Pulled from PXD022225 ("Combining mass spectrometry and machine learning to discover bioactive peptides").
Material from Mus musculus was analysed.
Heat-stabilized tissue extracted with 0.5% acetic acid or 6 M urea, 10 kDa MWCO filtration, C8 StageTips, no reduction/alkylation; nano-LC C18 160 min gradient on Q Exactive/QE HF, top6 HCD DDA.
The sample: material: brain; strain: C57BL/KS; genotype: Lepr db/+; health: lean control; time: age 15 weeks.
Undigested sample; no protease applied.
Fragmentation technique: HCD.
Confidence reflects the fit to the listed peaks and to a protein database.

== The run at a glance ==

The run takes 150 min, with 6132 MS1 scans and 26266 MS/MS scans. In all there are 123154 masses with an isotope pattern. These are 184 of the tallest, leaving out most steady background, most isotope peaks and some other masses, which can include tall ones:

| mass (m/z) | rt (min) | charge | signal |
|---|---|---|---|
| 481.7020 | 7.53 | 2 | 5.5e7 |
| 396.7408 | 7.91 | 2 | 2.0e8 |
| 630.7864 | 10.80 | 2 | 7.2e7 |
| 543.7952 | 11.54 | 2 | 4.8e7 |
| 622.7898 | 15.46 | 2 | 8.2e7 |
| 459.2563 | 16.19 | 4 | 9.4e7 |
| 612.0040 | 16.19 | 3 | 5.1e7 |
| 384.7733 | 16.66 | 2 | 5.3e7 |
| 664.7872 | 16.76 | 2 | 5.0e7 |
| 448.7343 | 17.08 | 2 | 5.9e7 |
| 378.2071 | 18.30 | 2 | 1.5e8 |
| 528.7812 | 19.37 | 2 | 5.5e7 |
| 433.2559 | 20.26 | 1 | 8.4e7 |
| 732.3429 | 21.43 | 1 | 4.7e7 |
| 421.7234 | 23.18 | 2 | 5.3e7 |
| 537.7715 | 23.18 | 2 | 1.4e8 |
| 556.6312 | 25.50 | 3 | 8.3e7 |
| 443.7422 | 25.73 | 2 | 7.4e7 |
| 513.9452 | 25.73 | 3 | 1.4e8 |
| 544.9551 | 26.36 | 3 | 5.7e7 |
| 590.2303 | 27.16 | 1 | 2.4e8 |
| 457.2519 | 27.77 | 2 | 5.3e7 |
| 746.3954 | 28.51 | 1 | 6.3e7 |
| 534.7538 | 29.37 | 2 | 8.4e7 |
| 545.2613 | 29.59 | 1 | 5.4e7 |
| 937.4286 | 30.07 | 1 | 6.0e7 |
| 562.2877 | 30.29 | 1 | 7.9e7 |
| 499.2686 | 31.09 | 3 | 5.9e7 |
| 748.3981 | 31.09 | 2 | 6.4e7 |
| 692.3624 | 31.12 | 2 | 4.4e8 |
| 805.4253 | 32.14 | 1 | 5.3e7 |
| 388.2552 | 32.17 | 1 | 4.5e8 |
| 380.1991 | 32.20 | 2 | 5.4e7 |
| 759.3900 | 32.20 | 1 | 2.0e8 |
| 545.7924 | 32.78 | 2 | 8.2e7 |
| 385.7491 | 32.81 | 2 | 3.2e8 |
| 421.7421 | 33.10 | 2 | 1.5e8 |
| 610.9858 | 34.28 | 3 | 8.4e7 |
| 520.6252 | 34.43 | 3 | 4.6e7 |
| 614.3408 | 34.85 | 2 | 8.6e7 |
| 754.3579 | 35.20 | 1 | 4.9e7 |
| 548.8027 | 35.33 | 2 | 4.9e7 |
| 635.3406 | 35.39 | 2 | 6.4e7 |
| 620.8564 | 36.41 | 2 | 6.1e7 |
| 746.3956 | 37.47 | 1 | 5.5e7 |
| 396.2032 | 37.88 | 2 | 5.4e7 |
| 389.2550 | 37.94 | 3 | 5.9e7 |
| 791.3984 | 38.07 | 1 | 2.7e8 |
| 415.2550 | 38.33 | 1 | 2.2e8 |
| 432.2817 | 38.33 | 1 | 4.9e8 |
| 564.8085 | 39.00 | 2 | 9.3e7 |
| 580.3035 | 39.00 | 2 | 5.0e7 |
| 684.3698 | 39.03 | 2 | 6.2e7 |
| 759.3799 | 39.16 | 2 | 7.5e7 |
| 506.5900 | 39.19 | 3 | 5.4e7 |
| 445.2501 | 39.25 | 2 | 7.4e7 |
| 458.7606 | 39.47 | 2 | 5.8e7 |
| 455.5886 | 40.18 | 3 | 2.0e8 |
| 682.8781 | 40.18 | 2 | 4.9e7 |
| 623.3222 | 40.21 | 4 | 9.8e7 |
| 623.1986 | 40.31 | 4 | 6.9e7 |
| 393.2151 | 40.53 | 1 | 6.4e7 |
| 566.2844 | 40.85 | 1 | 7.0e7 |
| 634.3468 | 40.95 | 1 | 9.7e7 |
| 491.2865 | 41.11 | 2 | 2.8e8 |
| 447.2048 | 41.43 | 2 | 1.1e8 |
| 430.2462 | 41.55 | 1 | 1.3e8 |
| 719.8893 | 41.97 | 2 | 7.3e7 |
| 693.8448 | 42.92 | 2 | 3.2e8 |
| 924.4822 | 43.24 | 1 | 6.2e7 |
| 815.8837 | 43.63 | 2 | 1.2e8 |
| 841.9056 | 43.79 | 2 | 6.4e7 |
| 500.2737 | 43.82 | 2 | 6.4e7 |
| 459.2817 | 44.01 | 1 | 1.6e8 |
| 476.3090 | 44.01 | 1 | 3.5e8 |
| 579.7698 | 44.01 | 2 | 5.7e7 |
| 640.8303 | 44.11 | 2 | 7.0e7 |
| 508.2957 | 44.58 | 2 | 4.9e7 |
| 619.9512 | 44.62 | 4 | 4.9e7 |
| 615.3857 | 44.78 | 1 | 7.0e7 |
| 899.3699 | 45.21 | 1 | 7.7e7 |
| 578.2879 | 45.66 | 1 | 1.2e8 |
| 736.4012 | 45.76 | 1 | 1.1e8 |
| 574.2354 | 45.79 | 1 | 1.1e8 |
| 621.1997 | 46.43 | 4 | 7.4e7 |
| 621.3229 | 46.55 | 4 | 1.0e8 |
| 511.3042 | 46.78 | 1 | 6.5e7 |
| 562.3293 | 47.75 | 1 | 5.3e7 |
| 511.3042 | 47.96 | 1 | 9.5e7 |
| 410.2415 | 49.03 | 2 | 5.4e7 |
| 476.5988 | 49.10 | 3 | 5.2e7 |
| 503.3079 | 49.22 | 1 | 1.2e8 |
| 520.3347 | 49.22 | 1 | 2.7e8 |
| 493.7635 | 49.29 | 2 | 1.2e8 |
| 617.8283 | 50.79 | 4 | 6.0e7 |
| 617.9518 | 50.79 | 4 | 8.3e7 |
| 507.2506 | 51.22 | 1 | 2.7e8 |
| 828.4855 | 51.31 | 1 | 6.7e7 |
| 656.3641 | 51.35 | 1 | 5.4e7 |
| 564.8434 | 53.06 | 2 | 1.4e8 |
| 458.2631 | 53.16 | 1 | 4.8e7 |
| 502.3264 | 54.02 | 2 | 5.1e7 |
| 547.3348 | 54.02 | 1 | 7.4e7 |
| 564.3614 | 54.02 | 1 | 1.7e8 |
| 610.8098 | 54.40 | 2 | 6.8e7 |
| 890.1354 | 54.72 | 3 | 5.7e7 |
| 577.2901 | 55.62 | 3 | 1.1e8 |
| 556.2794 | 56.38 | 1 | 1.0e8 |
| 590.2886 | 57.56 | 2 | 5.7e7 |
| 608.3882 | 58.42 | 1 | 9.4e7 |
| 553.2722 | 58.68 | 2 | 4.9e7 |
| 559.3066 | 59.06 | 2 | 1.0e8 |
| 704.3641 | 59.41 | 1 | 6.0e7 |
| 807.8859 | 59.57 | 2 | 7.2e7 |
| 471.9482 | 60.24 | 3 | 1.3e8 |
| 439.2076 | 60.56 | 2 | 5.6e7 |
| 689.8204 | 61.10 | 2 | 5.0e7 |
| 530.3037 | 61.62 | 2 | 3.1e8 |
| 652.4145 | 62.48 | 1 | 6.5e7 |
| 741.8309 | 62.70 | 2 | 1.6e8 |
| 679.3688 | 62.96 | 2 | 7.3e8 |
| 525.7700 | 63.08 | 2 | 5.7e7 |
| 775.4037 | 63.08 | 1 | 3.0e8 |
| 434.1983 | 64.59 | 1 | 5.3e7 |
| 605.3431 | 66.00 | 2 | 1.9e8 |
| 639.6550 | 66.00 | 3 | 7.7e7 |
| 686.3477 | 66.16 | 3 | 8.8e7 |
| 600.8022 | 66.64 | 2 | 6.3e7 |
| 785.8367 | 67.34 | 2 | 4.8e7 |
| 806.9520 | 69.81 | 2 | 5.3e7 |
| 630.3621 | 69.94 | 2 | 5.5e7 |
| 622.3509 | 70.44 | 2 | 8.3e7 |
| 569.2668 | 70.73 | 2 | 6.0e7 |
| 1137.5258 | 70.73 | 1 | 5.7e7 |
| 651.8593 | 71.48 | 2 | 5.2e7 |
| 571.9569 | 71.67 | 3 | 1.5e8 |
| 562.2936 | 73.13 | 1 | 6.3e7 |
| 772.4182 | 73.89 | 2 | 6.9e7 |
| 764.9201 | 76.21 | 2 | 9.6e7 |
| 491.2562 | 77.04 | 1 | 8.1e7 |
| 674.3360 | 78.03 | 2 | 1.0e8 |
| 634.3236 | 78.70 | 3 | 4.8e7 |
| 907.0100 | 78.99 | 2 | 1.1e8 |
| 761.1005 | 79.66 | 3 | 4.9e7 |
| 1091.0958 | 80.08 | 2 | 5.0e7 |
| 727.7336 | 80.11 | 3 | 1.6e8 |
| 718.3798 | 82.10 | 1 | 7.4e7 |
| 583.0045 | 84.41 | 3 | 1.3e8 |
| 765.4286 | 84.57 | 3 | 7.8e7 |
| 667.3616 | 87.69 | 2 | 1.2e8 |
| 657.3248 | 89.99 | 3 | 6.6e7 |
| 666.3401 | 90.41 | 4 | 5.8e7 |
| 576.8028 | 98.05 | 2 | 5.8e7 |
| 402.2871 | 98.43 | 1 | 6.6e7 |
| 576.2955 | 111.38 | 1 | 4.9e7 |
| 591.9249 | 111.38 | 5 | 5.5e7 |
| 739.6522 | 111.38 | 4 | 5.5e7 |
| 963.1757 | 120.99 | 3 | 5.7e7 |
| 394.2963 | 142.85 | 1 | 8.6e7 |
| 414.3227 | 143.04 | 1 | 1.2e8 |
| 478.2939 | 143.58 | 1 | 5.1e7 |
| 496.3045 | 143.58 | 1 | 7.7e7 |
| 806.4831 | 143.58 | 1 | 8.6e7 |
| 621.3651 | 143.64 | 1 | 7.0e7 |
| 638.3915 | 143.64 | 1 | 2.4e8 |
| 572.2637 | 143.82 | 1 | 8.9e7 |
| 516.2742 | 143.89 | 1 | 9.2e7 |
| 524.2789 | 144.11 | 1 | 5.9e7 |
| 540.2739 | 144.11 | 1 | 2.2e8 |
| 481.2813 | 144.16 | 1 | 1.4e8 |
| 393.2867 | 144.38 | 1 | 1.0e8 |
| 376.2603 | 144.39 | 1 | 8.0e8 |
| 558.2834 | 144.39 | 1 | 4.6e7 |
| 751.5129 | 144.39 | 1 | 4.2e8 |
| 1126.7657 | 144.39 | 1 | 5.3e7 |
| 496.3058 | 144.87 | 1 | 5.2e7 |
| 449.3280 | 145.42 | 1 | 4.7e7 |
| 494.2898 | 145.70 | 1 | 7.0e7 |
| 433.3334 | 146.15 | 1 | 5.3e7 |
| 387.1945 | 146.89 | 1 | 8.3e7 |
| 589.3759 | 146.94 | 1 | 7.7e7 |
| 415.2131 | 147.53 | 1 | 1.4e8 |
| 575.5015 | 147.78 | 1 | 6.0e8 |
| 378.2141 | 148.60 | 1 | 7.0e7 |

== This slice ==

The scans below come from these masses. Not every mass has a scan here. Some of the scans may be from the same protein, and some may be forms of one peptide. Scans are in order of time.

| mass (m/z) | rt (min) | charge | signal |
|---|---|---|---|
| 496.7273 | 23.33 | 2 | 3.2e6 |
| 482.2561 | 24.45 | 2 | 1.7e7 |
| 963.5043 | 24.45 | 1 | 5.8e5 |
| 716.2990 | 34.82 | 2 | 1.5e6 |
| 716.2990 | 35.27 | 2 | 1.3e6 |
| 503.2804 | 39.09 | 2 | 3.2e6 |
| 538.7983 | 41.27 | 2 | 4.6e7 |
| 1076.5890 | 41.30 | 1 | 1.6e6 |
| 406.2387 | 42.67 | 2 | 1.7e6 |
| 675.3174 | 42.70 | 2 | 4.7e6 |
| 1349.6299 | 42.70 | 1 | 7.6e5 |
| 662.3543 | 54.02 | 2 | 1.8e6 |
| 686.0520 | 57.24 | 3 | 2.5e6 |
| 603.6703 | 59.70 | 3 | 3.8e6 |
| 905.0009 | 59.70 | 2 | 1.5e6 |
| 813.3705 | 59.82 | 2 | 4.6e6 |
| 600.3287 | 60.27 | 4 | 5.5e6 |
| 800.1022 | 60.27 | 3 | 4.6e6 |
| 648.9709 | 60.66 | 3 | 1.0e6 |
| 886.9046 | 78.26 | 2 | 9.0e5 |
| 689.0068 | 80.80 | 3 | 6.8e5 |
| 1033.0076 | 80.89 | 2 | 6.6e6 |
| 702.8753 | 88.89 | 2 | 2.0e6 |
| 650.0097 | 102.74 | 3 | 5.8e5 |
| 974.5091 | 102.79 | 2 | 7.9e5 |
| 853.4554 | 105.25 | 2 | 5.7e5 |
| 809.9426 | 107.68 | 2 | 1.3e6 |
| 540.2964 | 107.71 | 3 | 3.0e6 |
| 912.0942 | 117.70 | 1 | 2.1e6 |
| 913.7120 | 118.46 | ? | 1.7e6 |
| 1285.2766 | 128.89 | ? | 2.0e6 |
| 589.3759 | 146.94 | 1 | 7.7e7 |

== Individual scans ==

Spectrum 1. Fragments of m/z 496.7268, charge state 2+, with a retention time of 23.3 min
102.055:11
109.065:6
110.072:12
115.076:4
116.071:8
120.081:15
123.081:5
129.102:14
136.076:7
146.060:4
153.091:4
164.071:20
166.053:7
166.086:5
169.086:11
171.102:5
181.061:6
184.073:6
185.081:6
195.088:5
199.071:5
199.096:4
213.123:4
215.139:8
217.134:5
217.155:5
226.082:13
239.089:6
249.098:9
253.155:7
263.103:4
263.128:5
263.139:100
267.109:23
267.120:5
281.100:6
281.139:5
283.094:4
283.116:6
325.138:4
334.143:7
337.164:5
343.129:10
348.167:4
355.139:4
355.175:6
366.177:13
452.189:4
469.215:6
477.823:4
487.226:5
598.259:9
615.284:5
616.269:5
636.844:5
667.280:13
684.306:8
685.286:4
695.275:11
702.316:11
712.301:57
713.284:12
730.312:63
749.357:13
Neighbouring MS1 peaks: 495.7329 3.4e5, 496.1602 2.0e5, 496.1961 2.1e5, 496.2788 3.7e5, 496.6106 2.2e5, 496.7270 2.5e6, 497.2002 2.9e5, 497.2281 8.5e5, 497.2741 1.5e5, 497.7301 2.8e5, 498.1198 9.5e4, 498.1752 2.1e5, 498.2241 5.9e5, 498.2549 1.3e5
Sequence: ENSRENPF
ID confidence: 0.99
Peak assignments: 263.139: y2, 730.312: b6, 712.301: b6-18, 120.081: immonium F, 366.177: y6-18^2, 749.357: y6, 226.082: b2-18, 713.284: b6-17, 702.316: a6, 102.055: a1, 598.259: b5-18, 469.215: b4-18, 487.226: b4, 616.269: b5, 166.086: y1

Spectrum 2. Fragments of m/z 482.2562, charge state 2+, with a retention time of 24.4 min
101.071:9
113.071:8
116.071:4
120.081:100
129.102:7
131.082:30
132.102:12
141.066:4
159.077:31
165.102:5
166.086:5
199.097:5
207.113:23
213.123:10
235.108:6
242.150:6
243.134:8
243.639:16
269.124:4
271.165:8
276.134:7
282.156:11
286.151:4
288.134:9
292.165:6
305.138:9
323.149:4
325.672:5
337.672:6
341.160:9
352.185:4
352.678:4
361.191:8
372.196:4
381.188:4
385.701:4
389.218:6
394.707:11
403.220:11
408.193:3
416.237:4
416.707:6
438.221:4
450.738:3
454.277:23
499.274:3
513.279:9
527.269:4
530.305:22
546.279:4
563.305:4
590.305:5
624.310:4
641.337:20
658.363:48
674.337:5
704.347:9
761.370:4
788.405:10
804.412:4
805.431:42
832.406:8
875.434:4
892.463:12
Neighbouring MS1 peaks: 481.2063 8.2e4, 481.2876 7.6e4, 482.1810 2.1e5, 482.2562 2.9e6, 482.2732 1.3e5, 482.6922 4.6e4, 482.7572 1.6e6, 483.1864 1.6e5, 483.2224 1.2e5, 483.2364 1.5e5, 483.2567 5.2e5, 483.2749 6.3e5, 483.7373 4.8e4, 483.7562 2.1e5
Sequence: ASFQRNQL
ID confidence: 0.99
Peak assignments: 120.081: immonium F, 658.363: y5, 805.431: y6, 159.077: b2, 131.082: a2, 207.113: int SF-28, 530.305: y4, 641.337: y5-17, 132.102: y1, 892.463: y7, 394.707: y6-17^2, 403.220: y6^2, 788.405: y6-17, 101.071: immonium Q, 704.347: b6, 513.279: y4-17, 288.134: b3-18, 243.134: y2-17, 832.406: b7, 276.134: int FQ, 235.108: int SF, 242.150: y2-18, 416.707: b7^2, 590.305: b5, 546.279: int FQRN, 875.434: y7-17, 352.678: b6^2, 527.269: int QRNQ, 141.066: b2-18, 438.221: y7-17^2, 804.412: a7, 408.193: b7-17^2

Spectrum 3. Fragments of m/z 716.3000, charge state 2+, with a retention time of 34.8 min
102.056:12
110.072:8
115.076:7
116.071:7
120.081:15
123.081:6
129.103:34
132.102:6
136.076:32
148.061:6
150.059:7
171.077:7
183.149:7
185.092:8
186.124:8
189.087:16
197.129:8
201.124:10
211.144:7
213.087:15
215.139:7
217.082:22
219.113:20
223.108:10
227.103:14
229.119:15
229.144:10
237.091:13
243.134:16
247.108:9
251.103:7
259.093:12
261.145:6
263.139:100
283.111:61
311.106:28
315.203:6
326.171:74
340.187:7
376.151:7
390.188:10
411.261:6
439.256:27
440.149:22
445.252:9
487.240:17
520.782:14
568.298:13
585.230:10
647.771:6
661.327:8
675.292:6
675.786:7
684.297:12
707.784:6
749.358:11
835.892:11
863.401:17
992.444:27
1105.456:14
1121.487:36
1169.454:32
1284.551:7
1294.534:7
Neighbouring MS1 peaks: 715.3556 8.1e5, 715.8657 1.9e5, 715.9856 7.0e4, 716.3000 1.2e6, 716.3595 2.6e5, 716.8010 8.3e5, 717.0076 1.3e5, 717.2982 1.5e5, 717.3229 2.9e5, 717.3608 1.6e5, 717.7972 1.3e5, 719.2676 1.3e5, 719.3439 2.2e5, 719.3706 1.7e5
Compared with scan 1, the neutral mass is about 439.15 Da heavier. The peaks in common include that scan's y2 and y6. Moved by the same mass: scan 1's b6 to 1169.454 (b9 here).
Sequence: M(+15.99)YEENSRENPF
ID confidence: 0.99
Peak assignments: 263.139: y2, 283.111: a2, 1121.487: y9, 136.076: immonium Y, 1169.454: b9, 311.106: b2, 992.444: y8, 440.149: b3, 863.401: y7, 120.081: immonium F, 1105.456: b9-64, 684.297: parent-64^2, 102.056: immonium E, 259.093: int EE, 749.358: y6, 585.230: b9^2, 247.108: b2-64, 376.151: b3-64, 1284.551: y10, 707.784: parent-17^2

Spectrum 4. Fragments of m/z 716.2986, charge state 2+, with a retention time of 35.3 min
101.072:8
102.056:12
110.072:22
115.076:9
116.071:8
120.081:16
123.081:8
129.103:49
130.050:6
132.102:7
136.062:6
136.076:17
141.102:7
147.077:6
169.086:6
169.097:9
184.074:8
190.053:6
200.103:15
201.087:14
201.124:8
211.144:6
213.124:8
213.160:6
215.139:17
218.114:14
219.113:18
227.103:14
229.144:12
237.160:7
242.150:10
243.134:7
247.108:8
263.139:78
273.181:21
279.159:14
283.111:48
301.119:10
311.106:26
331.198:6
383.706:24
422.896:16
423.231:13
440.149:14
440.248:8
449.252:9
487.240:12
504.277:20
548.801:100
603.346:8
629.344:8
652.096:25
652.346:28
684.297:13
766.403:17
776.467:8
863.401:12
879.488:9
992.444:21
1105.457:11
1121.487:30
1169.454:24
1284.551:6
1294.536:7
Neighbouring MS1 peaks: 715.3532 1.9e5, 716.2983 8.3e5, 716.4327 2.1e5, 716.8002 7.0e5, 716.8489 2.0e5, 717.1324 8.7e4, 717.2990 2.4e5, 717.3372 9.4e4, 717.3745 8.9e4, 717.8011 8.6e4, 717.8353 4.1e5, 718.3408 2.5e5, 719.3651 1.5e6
The same precursor as scan 3. Shared peaks include that scan's b2, b3, b9, y2, y7, y8, y9 and y10.
Sequence: M(+15.99)YEENSRENPF
ID confidence: 0.99
Peak assignments: 263.139: y2, 283.111: a2, 1121.487: y9, 311.106: b2, 1169.454: b9, 992.444: y8, 136.076: immonium Y, 120.081: immonium F, 440.149: b3, 684.297: parent-64^2, 863.401: y7, 102.056: immonium E, 1105.457: b9-64, 247.108: b2-64, 1284.551: y10

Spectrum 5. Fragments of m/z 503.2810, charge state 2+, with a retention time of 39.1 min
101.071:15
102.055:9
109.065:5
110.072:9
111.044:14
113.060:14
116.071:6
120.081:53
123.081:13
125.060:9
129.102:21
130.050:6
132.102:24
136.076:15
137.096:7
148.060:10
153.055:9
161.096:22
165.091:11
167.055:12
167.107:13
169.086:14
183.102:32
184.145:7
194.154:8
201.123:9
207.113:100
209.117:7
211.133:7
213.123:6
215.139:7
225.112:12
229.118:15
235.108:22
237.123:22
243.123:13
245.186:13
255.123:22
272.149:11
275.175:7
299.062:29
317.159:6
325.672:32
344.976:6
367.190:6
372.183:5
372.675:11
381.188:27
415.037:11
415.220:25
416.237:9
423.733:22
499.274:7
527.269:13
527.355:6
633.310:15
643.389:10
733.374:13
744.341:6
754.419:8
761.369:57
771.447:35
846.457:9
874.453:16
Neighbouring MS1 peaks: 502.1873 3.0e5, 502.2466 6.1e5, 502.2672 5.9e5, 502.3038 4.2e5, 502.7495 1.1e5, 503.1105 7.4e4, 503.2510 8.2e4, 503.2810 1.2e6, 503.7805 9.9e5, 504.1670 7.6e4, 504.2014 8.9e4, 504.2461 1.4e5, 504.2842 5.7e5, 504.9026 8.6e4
Sequence: SFQRNQLL
ID confidence: 0.98
Peak assignments: 207.113: a2, 761.369: b6, 120.081: immonium F, 771.447: y6, 381.188: b6^2, 132.102: y1, 235.108: b2, 874.453: b7, 101.071: immonium Q, 633.310: b5, 527.269: int QRNQ, 245.186: y2, 733.374: a6, 372.675: b6-17^2, 643.389: y5, 846.457: a7, 754.419: y6-17, 317.159: b5^2, 744.341: b6-17, 372.183: b6-18^2

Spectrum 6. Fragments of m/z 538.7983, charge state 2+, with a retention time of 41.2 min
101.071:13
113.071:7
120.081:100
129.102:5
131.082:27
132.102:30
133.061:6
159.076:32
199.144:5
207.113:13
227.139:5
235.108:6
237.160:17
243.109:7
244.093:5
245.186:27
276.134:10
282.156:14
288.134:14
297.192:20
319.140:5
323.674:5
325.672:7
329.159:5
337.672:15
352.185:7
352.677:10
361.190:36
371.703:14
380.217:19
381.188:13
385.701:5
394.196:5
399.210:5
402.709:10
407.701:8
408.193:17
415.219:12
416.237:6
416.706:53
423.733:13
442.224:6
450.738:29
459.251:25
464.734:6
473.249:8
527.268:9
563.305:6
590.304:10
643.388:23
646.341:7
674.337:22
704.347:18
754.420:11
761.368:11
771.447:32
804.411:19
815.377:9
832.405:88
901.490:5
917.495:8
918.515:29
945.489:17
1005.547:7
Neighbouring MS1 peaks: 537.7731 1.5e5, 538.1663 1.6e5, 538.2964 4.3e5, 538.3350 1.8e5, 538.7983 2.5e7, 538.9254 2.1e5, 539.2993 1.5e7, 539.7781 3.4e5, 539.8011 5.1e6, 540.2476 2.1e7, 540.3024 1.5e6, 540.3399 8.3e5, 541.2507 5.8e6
Relative to scan 5, this peptide measures about 71.03 Da heavier. Shared peaks include scan 5's y1, y2, y5 and y6. Shifted by that mass, divided by the ion's charge: scan 5's b5 to 704.347 (b6 here), b5^2 to 352.677 (b6^2 here), b6 to 832.405 (b7 here), b6^2 to 416.706 (b7^2 here), b7 to 945.489 (b8 here).
Sequence: ASFQRNQLL
ID confidence: 0.99
Peak assignments: 120.081: immonium F, 832.405: b7, 416.706: b7^2, 771.447: y6, 159.076: b2, 132.102: y1, 918.515: y7, 131.082: a2, 245.186: y2, 643.388: y5, 804.411: a7, 704.347: b6, 408.193: b7-17^2, 945.489: b8, 288.134: b3-18, 207.113: int SF-28, 101.071: immonium Q, 754.420: y6-17, 352.677: b6^2, 276.134: int FQ, 590.304: b5, 527.268: int QRNQ, 815.377: b7-17, 917.495: a8, 407.701: b7-18^2, 473.249: b8^2, 1005.547: y8, 243.109: int NQ, 464.734: b8-17^2, 235.108: int SF, 399.210: int QRN, 901.490: y7-17

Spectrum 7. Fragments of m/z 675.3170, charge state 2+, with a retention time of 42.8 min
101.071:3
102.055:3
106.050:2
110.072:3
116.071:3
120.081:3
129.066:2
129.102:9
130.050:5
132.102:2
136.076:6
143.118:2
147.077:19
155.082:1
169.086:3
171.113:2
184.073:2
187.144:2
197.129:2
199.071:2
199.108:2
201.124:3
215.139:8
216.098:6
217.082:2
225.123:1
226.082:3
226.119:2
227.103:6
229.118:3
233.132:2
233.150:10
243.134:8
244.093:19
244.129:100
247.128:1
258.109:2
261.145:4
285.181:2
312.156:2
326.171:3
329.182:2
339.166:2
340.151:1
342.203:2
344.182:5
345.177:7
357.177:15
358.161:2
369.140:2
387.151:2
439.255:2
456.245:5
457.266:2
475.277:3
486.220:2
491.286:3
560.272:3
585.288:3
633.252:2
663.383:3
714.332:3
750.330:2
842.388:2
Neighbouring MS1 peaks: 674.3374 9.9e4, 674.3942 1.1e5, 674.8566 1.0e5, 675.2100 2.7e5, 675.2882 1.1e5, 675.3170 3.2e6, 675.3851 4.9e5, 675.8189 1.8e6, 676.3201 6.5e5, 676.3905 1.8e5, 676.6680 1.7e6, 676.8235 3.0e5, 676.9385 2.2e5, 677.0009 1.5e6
Sequence: NEIVEEQYTPQ
ID confidence: 0.99
Peak assignments: 244.129: y2, 244.093: b2, 147.077: y1, 357.177: b3, 243.134: int EI, 215.139: int EI-28, 345.177: y3, 136.076: immonium Y, 227.103: y2-17, 216.098: a2, 130.050: y1-17, 456.245: b4, 102.055: immonium E, 201.124: int VE-28, 226.082: b2-18, 101.071: immonium Q, 585.288: b5, 229.118: int VE, 714.332: b6, 339.166: b3-18, 329.182: a3, 258.109: int EQ, 387.151: int EEQ, 369.140: int EEQ-18, 842.388: b7, 226.119: y2-18, 199.108: int TP, 486.220: int VEEQ, 171.113: int TP-28, 342.203: int EIV, 358.161: int VEE, 129.066: y1-18, 225.123: int EI-18, 340.151: b3-17

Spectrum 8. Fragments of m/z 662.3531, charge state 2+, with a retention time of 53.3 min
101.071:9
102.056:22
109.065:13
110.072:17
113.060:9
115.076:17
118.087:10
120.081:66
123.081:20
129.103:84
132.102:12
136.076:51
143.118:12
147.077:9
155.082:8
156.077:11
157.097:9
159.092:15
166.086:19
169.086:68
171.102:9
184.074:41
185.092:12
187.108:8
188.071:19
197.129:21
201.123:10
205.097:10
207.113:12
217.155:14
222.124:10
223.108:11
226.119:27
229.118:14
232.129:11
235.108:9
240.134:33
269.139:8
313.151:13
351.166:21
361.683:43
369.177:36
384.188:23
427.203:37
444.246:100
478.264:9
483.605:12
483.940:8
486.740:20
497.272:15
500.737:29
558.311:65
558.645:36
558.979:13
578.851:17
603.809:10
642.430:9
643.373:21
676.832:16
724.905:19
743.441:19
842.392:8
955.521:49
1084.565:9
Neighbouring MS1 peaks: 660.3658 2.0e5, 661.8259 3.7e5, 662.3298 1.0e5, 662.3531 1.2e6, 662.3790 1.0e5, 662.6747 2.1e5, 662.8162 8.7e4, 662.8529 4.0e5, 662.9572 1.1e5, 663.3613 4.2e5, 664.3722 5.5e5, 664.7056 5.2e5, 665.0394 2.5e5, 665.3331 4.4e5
Sequence: (-17.03)-QKEPDLRLENV
ID confidence: 0.99
Peak assignments: 955.521: y8, 369.177: b3, 240.134: b2, 102.056: immonium E, 351.166: b3-18, 743.441: y6, 223.108: b2-17, 232.129: y2, 222.124: b2-18, 118.087: y1, 603.809: b10^2, 478.264: y8^2, 101.071: immonium Q, 1084.565: y9

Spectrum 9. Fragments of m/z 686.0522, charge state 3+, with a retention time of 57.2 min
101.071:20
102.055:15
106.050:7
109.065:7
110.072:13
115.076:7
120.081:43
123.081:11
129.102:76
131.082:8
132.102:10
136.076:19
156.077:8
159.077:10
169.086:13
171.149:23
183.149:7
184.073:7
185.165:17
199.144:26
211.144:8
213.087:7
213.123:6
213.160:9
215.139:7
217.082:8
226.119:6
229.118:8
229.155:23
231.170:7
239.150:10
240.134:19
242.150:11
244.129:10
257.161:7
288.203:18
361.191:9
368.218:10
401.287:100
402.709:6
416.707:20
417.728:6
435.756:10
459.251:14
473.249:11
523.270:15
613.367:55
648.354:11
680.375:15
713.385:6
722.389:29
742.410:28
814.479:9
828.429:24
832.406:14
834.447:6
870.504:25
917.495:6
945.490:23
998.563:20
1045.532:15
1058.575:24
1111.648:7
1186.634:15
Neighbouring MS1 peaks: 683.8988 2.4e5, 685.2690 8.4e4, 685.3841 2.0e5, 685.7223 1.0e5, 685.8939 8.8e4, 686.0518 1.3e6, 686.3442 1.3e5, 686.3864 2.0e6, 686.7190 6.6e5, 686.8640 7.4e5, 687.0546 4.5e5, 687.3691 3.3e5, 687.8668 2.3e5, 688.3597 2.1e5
Relative to scan 6, this peptide measures about 979.55 Da heavier. Shared peaks include that scan's b2, b7, b7^2, b8, b8^2 and y1.
Sequence: ASFQRNQLLQKEPDLRL
ID confidence: 0.99
Peak assignments: 401.287: y3, 613.367: y5, 120.081: immonium F, 722.389: b12^2, 742.410: y6, 870.504: y7, 1058.575: b9, 828.429: b14^2, 945.490: b8, 416.707: b7^2, 101.071: immonium Q, 998.563: y8, 288.203: y2, 102.055: immonium E, 680.375: parent-17^3, 1186.634: b10, 832.406: b7, 242.150: int QL, 473.249: b8^2, 159.077: b2, 435.756: y7^2, 132.102: y1, 229.118: int DL, 131.082: a2, 257.161: int QK, 213.087: int PD, 1111.648: y9, 713.385: b12-18^2, 917.495: a8

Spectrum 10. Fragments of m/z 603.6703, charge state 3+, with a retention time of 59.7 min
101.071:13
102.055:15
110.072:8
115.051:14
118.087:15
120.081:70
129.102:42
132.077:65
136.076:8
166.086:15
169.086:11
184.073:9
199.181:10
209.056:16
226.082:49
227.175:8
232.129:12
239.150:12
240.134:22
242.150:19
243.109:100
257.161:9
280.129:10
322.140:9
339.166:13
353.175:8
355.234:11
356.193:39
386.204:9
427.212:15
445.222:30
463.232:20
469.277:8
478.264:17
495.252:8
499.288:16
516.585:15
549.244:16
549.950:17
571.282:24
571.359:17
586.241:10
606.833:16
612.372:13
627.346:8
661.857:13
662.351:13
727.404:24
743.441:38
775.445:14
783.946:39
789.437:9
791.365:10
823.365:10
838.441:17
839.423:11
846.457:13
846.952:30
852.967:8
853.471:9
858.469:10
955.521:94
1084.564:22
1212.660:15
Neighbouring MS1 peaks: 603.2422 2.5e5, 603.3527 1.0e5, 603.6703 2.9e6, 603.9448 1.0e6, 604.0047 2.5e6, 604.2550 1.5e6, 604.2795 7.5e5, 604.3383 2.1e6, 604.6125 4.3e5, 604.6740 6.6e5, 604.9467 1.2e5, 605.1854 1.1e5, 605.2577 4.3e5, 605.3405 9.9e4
Against scan 8, the neutral mass is about 485.30 Da heavier. The peaks in common include scan 8's y1, y2, y6, y8, y8^2 and y9. Shifted by that mass, divided by the ion's charge: scan 8's b10^2 to 846.457 (b14^2 here).
Sequence: NQLLQKEPDLRLENV
ID confidence: 0.99
Peak assignments: 243.109: b2, 955.521: y8, 226.082: b2-17, 783.946: y13^2, 356.193: b3, 743.441: y6, 727.404: y12^2, 1084.564: y9, 242.150: int QL, 478.264: y8^2, 499.288: int LQKE, 606.833: y10^2, 102.055: immonium E, 118.087: y1, 1212.660: y10, 846.457: b14^2, 101.071: immonium Q, 661.857: y11-18^2, 662.351: y11-17^2, 339.166: b3-17, 232.129: y2, 355.234: int QLL, 199.181: int LL-28, 858.469: y7, 257.161: int QK, 789.437: b13^2, 386.204: int QKE, 227.175: int LL, 469.277: b4

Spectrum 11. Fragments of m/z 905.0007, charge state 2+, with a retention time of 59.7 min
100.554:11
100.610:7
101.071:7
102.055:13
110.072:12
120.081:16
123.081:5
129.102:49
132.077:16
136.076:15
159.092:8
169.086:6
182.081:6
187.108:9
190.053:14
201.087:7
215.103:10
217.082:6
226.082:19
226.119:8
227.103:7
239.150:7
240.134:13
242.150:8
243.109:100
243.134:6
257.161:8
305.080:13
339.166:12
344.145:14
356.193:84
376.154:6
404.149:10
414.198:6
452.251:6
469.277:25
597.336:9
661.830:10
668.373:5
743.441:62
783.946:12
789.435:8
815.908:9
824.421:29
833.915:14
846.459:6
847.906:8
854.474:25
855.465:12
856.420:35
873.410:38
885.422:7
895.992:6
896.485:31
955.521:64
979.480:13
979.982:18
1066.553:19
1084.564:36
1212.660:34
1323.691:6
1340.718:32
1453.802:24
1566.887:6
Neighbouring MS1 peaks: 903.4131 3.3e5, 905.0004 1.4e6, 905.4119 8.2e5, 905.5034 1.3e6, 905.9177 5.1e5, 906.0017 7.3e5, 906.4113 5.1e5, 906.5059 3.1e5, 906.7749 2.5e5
The same neutral mass as scan 10, in a different charge state and at about the same time. The peaks in common include scan 10's b4, b13^2, b14^2, y6, y8, y9, y10 and y13^2.
Sequence: NQLLQKEPDLRLENV
ID confidence: 0.99
Peak assignments: 243.109: b2, 356.193: b3, 955.521: y8, 743.441: y6, 1084.564: y9, 1212.660: y10, 1340.718: y11, 896.485: parent-17^2, 854.474: b7, 469.277: b4, 1453.802: y12, 1066.553: b9, 226.082: b2-17, 344.145: y3-17, 102.055: immonium E, 783.946: y13^2, 339.166: b3-17, 215.103: y2-17, 597.336: b5, 242.150: int QL, 789.435: b13^2, 257.161: int QK, 227.103: int EP, 101.071: immonium Q, 1323.691: y11-17, 895.992: parent-18^2, 243.134: int LE, 846.459: b14^2, 452.251: b4-17, 1566.887: y13, 668.373: b11^2

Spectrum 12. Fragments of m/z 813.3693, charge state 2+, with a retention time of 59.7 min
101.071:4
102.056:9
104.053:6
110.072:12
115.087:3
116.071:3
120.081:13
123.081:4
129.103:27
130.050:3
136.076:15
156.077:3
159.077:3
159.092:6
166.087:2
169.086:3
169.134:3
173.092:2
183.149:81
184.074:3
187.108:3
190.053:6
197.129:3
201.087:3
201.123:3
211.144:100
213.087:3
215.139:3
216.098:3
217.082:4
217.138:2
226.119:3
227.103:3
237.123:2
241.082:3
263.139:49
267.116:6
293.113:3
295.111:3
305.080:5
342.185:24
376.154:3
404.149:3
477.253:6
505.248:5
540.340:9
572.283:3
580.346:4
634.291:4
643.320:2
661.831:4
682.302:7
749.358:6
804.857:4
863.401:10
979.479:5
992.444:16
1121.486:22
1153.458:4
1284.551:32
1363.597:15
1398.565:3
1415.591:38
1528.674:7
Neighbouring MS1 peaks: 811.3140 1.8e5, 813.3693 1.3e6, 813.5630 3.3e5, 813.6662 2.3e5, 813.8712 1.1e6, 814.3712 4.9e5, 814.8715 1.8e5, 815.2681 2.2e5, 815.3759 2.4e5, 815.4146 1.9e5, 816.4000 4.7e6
Compared with scan 1, the neutral mass is about 633.28 Da heavier. The peaks in common include that scan's y1, y2 and y6. Shifted by that mass: scan 1's b6 to 1363.597 (b11 here).
Sequence: PLMYEENSRENPF
ID confidence: 0.99
Peak assignments: 211.144: b2, 183.149: a2, 263.139: y2, 1415.591: y11, 1284.551: y10, 342.185: b3, 1121.486: y9, 992.444: y8, 1363.597: b11, 136.076: immonium Y, 120.081: immonium F, 863.401: y7, 102.056: immonium E, 1528.674: y12, 682.302: b11^2, 477.253: a4, 749.358: y6, 104.053: immonium M, 267.116: int MY-28, 505.248: b4, 634.291: b5, 804.857: parent-17^2, 295.111: int MY, 1398.565: y11-17, 293.113: int YE, 166.087: y1

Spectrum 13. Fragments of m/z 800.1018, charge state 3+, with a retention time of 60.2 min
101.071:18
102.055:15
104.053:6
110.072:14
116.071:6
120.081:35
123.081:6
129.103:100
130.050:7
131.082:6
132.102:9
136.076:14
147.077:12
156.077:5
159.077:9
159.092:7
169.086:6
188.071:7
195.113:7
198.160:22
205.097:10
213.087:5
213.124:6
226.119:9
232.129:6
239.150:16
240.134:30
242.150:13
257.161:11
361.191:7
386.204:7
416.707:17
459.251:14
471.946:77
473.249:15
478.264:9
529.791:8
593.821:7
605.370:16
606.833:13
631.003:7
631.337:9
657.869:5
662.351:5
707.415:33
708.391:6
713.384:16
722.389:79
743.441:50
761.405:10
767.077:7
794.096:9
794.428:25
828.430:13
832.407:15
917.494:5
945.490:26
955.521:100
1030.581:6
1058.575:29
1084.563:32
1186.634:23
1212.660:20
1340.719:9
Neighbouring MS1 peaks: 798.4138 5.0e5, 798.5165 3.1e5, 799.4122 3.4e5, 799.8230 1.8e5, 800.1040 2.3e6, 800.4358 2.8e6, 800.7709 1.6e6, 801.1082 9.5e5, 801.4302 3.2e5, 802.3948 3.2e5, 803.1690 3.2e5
Relative to scan 9, the neutral mass is about 342.15 Da heavier. Shared peaks include that scan's b7, b7^2, b8, b8^2, b9, b10, b12^2 and b14^2. Moved by the same mass, divided by the ion's charge: scan 9's y3 to 743.441 (y6 here), y5 to 955.521 (y8 here), y6 to 1084.563 (y9 here), y7 to 1212.660 (y10 here), y7^2 to 606.833 (y10^2 here).
Sequence: ASFQRNQLLQKEPDLRLENV
ID confidence: 0.90
Peak assignments: 955.521: y8, 722.389: b12^2, 743.441: y6, 120.081: immonium F, 1084.563: y9, 1058.575: b9, 945.490: b8, 794.428: parent-17^3, 1186.634: b10, 1212.660: y10, 101.071: immonium Q, 416.707: b7^2, 713.384: b12-18^2, 832.407: b7, 473.249: b8^2, 102.055: immonium E, 242.150: int QL, 606.833: y10^2, 828.430: b14^2, 257.161: int QK, 1340.719: y11, 794.096: parent-18^3, 159.077: b2, 478.264: y8^2, 529.791: b9^2, 593.821: b10^2, 386.204: int QKE, 232.129: y2, 131.082: a2, 1030.581: a9, 662.351: y11-17^2, 213.087: int PD, 657.869: b11^2, 917.494: a8

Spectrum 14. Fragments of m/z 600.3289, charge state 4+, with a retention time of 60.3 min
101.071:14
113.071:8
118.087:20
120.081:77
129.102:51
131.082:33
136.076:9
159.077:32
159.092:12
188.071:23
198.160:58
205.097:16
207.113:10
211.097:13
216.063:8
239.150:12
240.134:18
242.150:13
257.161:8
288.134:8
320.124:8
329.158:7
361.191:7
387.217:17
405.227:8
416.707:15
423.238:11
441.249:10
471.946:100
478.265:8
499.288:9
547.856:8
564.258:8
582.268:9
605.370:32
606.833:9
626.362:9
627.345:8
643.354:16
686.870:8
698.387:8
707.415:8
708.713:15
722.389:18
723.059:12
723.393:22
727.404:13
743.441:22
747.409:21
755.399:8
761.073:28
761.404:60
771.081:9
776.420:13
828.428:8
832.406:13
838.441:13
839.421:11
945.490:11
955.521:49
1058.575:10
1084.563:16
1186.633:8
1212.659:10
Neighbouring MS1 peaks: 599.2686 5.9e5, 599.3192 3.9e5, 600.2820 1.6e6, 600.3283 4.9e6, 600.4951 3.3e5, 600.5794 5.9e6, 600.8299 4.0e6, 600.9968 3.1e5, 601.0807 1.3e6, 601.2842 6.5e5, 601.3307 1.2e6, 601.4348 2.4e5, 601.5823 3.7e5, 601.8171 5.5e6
Same neutral mass as scan 13, in a different charge state and at about the same time. Shared peaks include that scan's b12^2, b14^2, y6, y8, y8^2, y9, y10 and y10^2.
Sequence: ASFQRNQLLQKEPDLRLENV
ID confidence: 0.99
Peak assignments: 120.081: immonium F, 761.404: b19^3 M+1, 955.521: y8, 131.082: a2, 159.077: b2, 761.073: b19^3, 743.441: y6, 723.393: b18^3 M+1, 747.409: y18^3, 118.087: y1, 722.389: b12^2, 1084.563: y9, 416.707: b7^2, 101.071: immonium Q, 242.150: int QL, 727.404: y12^2, 776.420: y19^3, 832.406: b7, 723.059: b18^3, 945.490: b8, 1058.575: b9, 1212.659: y10, 606.833: y10^2, 499.288: int LQKE, 698.387: y17^3, 478.265: y8^2, 828.428: b14^2, 1186.633: b10, 257.161: int QK, 288.134: b3-18

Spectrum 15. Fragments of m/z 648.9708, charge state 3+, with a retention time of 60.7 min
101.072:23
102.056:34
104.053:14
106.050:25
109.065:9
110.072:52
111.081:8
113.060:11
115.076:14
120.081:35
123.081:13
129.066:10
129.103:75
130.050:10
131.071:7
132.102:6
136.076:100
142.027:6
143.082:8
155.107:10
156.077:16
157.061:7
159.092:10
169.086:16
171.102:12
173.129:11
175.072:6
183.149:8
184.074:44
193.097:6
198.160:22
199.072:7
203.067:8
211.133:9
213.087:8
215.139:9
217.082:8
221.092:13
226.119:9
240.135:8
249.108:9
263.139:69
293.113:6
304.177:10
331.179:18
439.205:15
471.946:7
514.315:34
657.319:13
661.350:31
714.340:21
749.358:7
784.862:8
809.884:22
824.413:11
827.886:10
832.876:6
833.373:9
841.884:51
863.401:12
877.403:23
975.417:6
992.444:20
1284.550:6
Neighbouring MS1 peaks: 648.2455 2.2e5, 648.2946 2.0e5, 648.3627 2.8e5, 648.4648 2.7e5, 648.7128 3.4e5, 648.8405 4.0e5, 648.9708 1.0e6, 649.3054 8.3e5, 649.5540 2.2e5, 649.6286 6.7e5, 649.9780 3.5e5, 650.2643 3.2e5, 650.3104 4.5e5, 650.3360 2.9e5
Compared with scan 3, the neutral mass is about 513.31 Da heavier. Shared peaks include that scan's y2, y6, y7, y8 and y10. Shifted by that mass, divided by the ion's charge: that scan's b2 to 824.413 (b6 here), b9^2 to 841.884 (b13^2 here).
Sequence: RFPLM(+15.99)YEENSRENPF
ID confidence: 0.99
Peak assignments: 136.076: immonium Y, 263.139: y2, 841.884: b13^2, 120.081: immonium F, 514.315: b4, 102.056: immonium E, 661.350: b5, 992.444: y8, 331.179: b5^2, 104.053: immonium M, 863.401: y7, 824.413: b6, 304.177: b2, 833.373: b13-17^2, 784.862: b12^2, 749.358: y6, 1284.550: y10, 975.417: y8-17, 832.876: b13-18^2

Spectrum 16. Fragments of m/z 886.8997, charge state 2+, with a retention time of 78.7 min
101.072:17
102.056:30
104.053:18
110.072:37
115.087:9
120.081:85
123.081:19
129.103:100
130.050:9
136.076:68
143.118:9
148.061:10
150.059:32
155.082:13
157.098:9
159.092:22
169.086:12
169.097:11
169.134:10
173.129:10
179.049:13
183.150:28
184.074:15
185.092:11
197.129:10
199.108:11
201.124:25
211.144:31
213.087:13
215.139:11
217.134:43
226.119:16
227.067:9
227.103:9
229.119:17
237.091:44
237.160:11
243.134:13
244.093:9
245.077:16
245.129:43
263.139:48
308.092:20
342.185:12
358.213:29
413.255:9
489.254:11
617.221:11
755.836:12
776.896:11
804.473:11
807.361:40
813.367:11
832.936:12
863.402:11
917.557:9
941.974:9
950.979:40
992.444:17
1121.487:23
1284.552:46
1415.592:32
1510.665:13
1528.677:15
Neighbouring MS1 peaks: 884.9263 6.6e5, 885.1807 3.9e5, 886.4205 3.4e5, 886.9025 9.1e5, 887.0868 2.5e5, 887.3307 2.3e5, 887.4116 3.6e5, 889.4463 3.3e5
Compared with scan 12, this peptide measures about 147.06 Da heavier. The peaks in common include scan 12's y2, y7, y8, y9, y10, y11 and y12. Shifted by that mass, divided by the ion's charge: that scan's b2 to 358.213 (b3 here), b3 to 489.254 (b4 here), b11 to 1510.665 (b12 here), b11^2 to 755.836 (b12^2 here).
Sequence: FPLMYEENSRENPF
ID confidence: 0.90
Peak assignments: 120.081: immonium F, 136.076: immonium Y, 263.139: y2, 1284.552: y10, 245.129: b2, 217.134: a2, 1415.592: y11, 102.056: immonium E, 358.213: b3, 1121.487: y9, 104.053: immonium M, 992.444: y8, 1528.677: y12, 1510.665: b12, 342.185: int PLM, 755.836: b12^2, 863.402: y7, 489.254: b4, 813.367: y13^2

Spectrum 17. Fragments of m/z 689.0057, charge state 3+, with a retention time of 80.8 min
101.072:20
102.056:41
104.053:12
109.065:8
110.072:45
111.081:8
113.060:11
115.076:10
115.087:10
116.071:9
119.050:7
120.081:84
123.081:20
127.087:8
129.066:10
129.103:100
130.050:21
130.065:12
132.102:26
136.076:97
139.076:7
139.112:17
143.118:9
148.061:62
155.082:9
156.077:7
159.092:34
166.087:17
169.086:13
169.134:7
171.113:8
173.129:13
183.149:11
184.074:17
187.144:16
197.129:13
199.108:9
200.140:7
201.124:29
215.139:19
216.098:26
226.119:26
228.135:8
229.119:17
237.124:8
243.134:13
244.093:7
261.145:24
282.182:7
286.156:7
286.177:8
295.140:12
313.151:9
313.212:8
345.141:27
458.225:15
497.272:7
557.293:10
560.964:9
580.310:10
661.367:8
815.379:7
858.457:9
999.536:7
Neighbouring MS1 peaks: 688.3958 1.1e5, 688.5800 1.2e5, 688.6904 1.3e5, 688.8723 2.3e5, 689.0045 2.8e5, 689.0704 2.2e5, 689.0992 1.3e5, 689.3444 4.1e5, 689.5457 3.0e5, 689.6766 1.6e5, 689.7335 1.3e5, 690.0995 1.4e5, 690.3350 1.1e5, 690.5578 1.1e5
Sequence: TNEIVEEQYTPQSLATLE
ID confidence: 0.90
Peak assignments: 136.076: immonium Y, 148.061: y1, 102.056: immonium E, 345.141: b3, 216.098: b2, 261.145: y2, 130.050: y1-18, 101.072: immonium Q, 458.225: b4, 243.134: y2-18, 295.140: int PQS-18, 557.293: b5, 313.151: int PQS, 858.457: y8, 286.177: int LAT, 497.272: int PQSLA, 815.379: b7

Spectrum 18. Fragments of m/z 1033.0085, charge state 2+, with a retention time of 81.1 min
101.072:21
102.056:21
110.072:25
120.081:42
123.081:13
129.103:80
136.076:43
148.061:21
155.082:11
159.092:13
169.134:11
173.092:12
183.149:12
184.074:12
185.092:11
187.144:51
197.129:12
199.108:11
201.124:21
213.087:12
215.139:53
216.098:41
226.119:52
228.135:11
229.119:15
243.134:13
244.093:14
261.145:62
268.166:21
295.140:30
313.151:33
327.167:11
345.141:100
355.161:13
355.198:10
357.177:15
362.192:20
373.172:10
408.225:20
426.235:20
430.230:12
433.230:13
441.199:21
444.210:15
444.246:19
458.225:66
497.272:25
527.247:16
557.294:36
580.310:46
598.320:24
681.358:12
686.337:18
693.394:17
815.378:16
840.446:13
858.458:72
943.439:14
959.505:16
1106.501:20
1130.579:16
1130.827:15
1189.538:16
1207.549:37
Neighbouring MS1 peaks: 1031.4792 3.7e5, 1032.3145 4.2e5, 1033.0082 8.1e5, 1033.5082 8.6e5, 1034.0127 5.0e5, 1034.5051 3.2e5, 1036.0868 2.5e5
The same neutral mass as scan 17, at another charge and at about the same time. Shared peaks include that scan's b2, b3, b4, b5, b7, y1, y2 and y8.
Sequence: TNEIVEEQYTPQSLATLE
ID confidence: 0.99
Peak assignments: 345.141: b3, 858.458: y8, 458.225: b4, 261.145: y2, 215.139: int TL, 226.119: int PQ, 187.144: int TL-28, 136.076: immonium Y, 216.098: b2, 1207.549: b10, 557.294: b5, 313.151: int PQS, 295.140: int PQS-18, 497.272: int PQSLA, 598.320: int PQSLAT, 201.124: int SL, 148.061: y1, 441.199: b4-17, 102.056: immonium E, 101.072: immonium Q, 1106.501: b9, 426.235: int PQSL, 362.192: y3, 686.337: b6, 815.378: b7, 959.505: y9, 1189.538: b10-18, 229.119: int VE, 357.177: int NEI, 943.439: b8, 244.093: int NE, 840.446: y8-18, 433.230: y4, 243.134: y2-18, 430.230: a4, 197.129: int TL-18, 173.092: int AT, 327.167: int TPQ, 155.082: int AT-18, 199.108: int TP

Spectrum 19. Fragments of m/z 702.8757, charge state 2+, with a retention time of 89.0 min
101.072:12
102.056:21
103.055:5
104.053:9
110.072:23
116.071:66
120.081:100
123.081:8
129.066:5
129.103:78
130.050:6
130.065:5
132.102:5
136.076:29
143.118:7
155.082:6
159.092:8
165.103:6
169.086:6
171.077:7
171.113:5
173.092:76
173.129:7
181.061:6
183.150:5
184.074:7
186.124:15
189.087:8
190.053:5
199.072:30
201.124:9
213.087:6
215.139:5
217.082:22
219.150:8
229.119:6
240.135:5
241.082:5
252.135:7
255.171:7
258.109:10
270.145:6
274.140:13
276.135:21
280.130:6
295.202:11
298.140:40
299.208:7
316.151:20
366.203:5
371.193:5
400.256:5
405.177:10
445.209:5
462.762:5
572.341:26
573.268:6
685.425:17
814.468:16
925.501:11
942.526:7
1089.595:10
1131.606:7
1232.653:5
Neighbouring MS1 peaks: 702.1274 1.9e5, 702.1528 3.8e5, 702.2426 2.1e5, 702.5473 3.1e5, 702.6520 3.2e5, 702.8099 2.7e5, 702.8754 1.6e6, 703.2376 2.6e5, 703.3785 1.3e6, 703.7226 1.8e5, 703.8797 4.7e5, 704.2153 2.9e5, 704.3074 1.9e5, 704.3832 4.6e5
Sequence: ESVFQELGKLTGP
ID confidence: 0.99
Peak assignments: 120.081: immonium F, 173.092: y2, 116.071: y1, 298.140: b3-18, 199.072: b2-18, 572.341: y6, 217.082: b2, 102.056: a1, 276.135: int FQ, 316.151: b3, 685.425: y7, 814.468: y8, 186.124: int GK, 274.140: y3, 101.072: immonium Q, 925.501: y9-17, 1089.595: y10, 258.109: int QE, 405.177: int FQE, 189.087: a2, 942.526: y9, 299.208: int LGK, 143.118: int LG-28, 1131.606: b10, 573.268: b5-18, 155.082: y2-18, 462.762: y9-18^2, 171.113: int LG, 215.139: int LT, 400.256: int GKLT, 1232.653: b11, 445.209: b4-18, 371.193: int QEL

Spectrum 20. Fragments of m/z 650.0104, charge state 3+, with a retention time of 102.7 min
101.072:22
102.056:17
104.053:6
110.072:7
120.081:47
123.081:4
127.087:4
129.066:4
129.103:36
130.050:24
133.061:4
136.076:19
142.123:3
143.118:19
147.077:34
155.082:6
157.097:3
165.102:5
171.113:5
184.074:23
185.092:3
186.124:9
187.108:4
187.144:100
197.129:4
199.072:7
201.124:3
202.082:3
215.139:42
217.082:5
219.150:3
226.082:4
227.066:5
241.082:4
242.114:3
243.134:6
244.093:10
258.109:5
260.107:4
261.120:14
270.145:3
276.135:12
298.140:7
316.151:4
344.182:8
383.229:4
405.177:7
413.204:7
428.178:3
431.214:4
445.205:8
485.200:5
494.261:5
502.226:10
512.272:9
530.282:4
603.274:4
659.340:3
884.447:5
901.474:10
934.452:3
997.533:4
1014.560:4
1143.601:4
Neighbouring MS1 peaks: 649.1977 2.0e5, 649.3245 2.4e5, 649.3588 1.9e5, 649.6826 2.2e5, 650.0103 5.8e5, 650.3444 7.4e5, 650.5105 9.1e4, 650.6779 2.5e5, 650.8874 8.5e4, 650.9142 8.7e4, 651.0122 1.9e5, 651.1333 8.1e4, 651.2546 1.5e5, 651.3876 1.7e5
Sequence: TLESVFQELGKLTGPSNQ
ID confidence: 0.99
Peak assignments: 187.144: a2, 120.081: immonium F, 215.139: b2, 147.077: y1, 130.050: y1-17, 184.074: int SN-18, 101.072: immonium Q, 143.118: int LG-28, 102.056: immonium E, 261.120: y2, 276.135: int FQ, 502.226: y5, 244.093: y2-17, 901.474: y9, 186.124: int GK, 512.272: b5-18, 344.182: b3, 445.205: y4, 298.140: int ESV-18, 413.204: b4-18, 405.177: int FQE, 199.072: int ES-18, 155.082: int GP, 243.134: int LE, 171.113: int LG, 258.109: int QE, 884.447: y9-17, 217.082: int ES, 485.200: y5-17, 316.151: int ESV, 530.282: b5, 187.108: int SV, 431.214: b4, 1014.560: y10, 603.274: y6, 127.087: int GP-28, 197.129: b2-18, 129.066: y1-18, 997.533: y10-17, 1143.601: y11, 242.114: int GPS, 428.178: y4-17, 934.452: b8, 185.092: int PS, 157.097: int PS-28, 659.340: b6-18, 202.082: int SN

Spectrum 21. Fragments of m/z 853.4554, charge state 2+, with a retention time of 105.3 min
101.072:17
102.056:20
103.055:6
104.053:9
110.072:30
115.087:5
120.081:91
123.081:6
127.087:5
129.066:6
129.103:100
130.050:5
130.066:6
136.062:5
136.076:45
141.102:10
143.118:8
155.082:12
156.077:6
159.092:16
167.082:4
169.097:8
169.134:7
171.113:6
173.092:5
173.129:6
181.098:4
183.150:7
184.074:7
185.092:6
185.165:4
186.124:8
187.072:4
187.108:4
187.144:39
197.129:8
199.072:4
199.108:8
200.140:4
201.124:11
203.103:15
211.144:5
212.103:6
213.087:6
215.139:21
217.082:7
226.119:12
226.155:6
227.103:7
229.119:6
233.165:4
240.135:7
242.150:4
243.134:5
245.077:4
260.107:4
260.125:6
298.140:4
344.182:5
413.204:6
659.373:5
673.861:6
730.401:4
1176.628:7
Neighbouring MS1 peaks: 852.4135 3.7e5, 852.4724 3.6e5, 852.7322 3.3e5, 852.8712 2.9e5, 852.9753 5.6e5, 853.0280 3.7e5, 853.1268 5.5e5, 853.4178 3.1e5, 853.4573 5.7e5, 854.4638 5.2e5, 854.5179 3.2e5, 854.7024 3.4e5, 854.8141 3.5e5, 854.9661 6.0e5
Relative to scan 20, this peptide measures about 242.11 Da lighter. Recurring here: scan 20's b2 and b3. Moved by the same mass: that scan's y9 to 659.373 (y7 here).
Sequence: TLESVFQELGKLTGPS
ID confidence: 0.90
Peak assignments: 120.081: immonium F, 187.144: a2, 215.139: b2, 102.056: immonium E, 101.072: immonium Q, 203.103: y2, 197.129: b2-18, 1176.628: y11, 260.125: y3, 185.092: y2-18, 413.204: b4-18, 659.373: y7, 344.182: b3

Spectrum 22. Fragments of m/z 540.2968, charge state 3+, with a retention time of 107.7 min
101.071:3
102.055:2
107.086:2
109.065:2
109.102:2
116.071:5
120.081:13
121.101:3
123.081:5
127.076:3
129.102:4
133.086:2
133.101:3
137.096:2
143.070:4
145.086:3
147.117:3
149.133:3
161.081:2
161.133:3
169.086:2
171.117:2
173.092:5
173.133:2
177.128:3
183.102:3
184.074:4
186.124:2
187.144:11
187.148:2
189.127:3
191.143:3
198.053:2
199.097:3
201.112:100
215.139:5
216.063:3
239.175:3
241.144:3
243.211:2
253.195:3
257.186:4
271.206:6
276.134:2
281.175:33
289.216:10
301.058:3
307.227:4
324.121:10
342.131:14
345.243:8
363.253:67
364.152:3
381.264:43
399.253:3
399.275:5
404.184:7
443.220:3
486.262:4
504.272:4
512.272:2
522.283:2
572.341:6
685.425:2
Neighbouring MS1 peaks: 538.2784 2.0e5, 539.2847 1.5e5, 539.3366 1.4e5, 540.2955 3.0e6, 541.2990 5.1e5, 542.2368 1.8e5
Compared with scan 21, the neutral mass is about 87.03 Da lighter. Shared peaks include scan 21's b2. Moved by the same mass: scan 21's y2 to 116.071 (y1 here), y3 to 173.092 (y2 here), y7 to 572.341 (y6 here).
Sequence: TLESVFQELGKLTGP
ID confidence: 0.90
Peak assignments: 120.081: immonium F, 187.144: a2, 572.341: y6, 173.092: y2, 116.071: y1, 215.139: b2, 101.071: immonium Q, 102.055: immonium E, 685.425: y7, 512.272: b5-18

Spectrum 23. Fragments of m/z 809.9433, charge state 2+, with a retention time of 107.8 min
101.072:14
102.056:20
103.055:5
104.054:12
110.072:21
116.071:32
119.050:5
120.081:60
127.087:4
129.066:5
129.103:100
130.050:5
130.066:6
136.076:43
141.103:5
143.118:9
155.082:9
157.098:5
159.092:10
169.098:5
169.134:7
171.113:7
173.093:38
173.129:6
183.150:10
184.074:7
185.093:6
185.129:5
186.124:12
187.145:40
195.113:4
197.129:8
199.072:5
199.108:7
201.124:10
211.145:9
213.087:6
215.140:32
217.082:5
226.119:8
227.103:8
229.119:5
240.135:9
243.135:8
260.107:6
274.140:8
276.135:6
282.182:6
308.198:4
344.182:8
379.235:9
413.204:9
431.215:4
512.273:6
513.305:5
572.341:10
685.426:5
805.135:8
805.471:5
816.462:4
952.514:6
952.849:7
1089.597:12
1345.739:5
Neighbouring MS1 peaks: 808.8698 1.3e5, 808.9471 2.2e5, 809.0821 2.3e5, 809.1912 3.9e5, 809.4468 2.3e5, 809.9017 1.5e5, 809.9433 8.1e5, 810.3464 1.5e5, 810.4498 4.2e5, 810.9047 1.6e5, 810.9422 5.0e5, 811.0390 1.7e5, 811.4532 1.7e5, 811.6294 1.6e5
The same neutral mass as scan 22, in a different charge state and at about the same time. Shared peaks include that scan's b2, y1, y2, y6 and y7.
Sequence: TLESVFQELGKLTGP
ID confidence: 0.99
Peak assignments: 120.081: immonium F, 187.145: a2, 173.093: y2, 215.140: b2, 116.071: y1, 102.056: immonium E, 101.072: immonium Q, 1089.597: y10, 572.341: y6, 413.204: b4-18, 155.082: y2-18, 197.129: b2-18, 344.182: b3, 274.140: y3, 512.273: b5-18, 685.426: y7, 1345.739: b12, 431.215: b4

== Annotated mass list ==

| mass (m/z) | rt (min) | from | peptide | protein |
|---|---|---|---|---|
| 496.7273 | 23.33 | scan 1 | ENSRENPF | Scg2 |
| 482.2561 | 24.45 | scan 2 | ASFQRNQL | Scg2 |
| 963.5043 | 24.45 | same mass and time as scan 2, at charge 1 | ASFQRNQL | Scg2 |
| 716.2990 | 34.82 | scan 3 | M(+15.99)YEENSRENPF | Scg2 |
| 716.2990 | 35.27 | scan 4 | M(+15.99)YEENSRENPF | Scg2 |
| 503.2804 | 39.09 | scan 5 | SFQRNQLL | Scg2 |
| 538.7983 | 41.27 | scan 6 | ASFQRNQLL | Scg2 |
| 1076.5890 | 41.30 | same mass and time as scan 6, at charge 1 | ASFQRNQLL | Scg2 |
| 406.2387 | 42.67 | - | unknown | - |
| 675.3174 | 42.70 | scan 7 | NEIVEEQYTPQ | Scg2 |
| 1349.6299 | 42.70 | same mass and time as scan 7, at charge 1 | NEIVEEQYTPQ | Scg2 |
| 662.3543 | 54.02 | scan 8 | (-17.03)-QKEPDLRLENV | Scg2 |
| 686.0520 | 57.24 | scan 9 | ASFQRNQLLQKEPDLRL | Scg2 |
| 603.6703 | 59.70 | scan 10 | NQLLQKEPDLRLENV | Scg2 |
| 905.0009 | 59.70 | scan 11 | NQLLQKEPDLRLENV | Scg2 |
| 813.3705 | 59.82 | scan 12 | PLMYEENSRENPF | Scg2 |
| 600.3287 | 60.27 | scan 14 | ASFQRNQLLQKEPDLRLENV | Scg2 |
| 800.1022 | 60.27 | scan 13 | ASFQRNQLLQKEPDLRLENV | Scg2 |
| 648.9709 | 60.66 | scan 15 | RFPLM(+15.99)YEENSRENPF | Scg2 |
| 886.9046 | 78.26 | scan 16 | FPLMYEENSRENPF | Scg2 |
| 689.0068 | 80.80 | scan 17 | TNEIVEEQYTPQSLATLE | Scg2 |
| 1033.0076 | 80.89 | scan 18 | TNEIVEEQYTPQSLATLE | Scg2 |
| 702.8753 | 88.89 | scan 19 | ESVFQELGKLTGP | Scg2 |
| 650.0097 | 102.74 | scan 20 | TLESVFQELGKLTGPSNQ | Scg2 |
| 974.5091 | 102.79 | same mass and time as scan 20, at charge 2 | TLESVFQELGKLTGPSNQ | Scg2 |
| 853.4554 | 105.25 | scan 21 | TLESVFQELGKLTGPS | Scg2 |
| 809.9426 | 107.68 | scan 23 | TLESVFQELGKLTGP | Scg2 |
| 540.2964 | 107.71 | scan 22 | TLESVFQELGKLTGP | Scg2 |
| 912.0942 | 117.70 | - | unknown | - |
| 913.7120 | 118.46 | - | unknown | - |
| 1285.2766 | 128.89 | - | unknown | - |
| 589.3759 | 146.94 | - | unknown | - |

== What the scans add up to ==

- Scans 1, 2, 3, 4, 5, 6, 7, 8, 9, 10, 11, 12, 13, 14, 15, 16, 17, 18, 19, 20, 21, 22 and 23: 18 peptides of Secretogranin-2 (Scg2, Q03517). These scans cover residues 28-47, 167-181 and 184-216 of its 617 residues.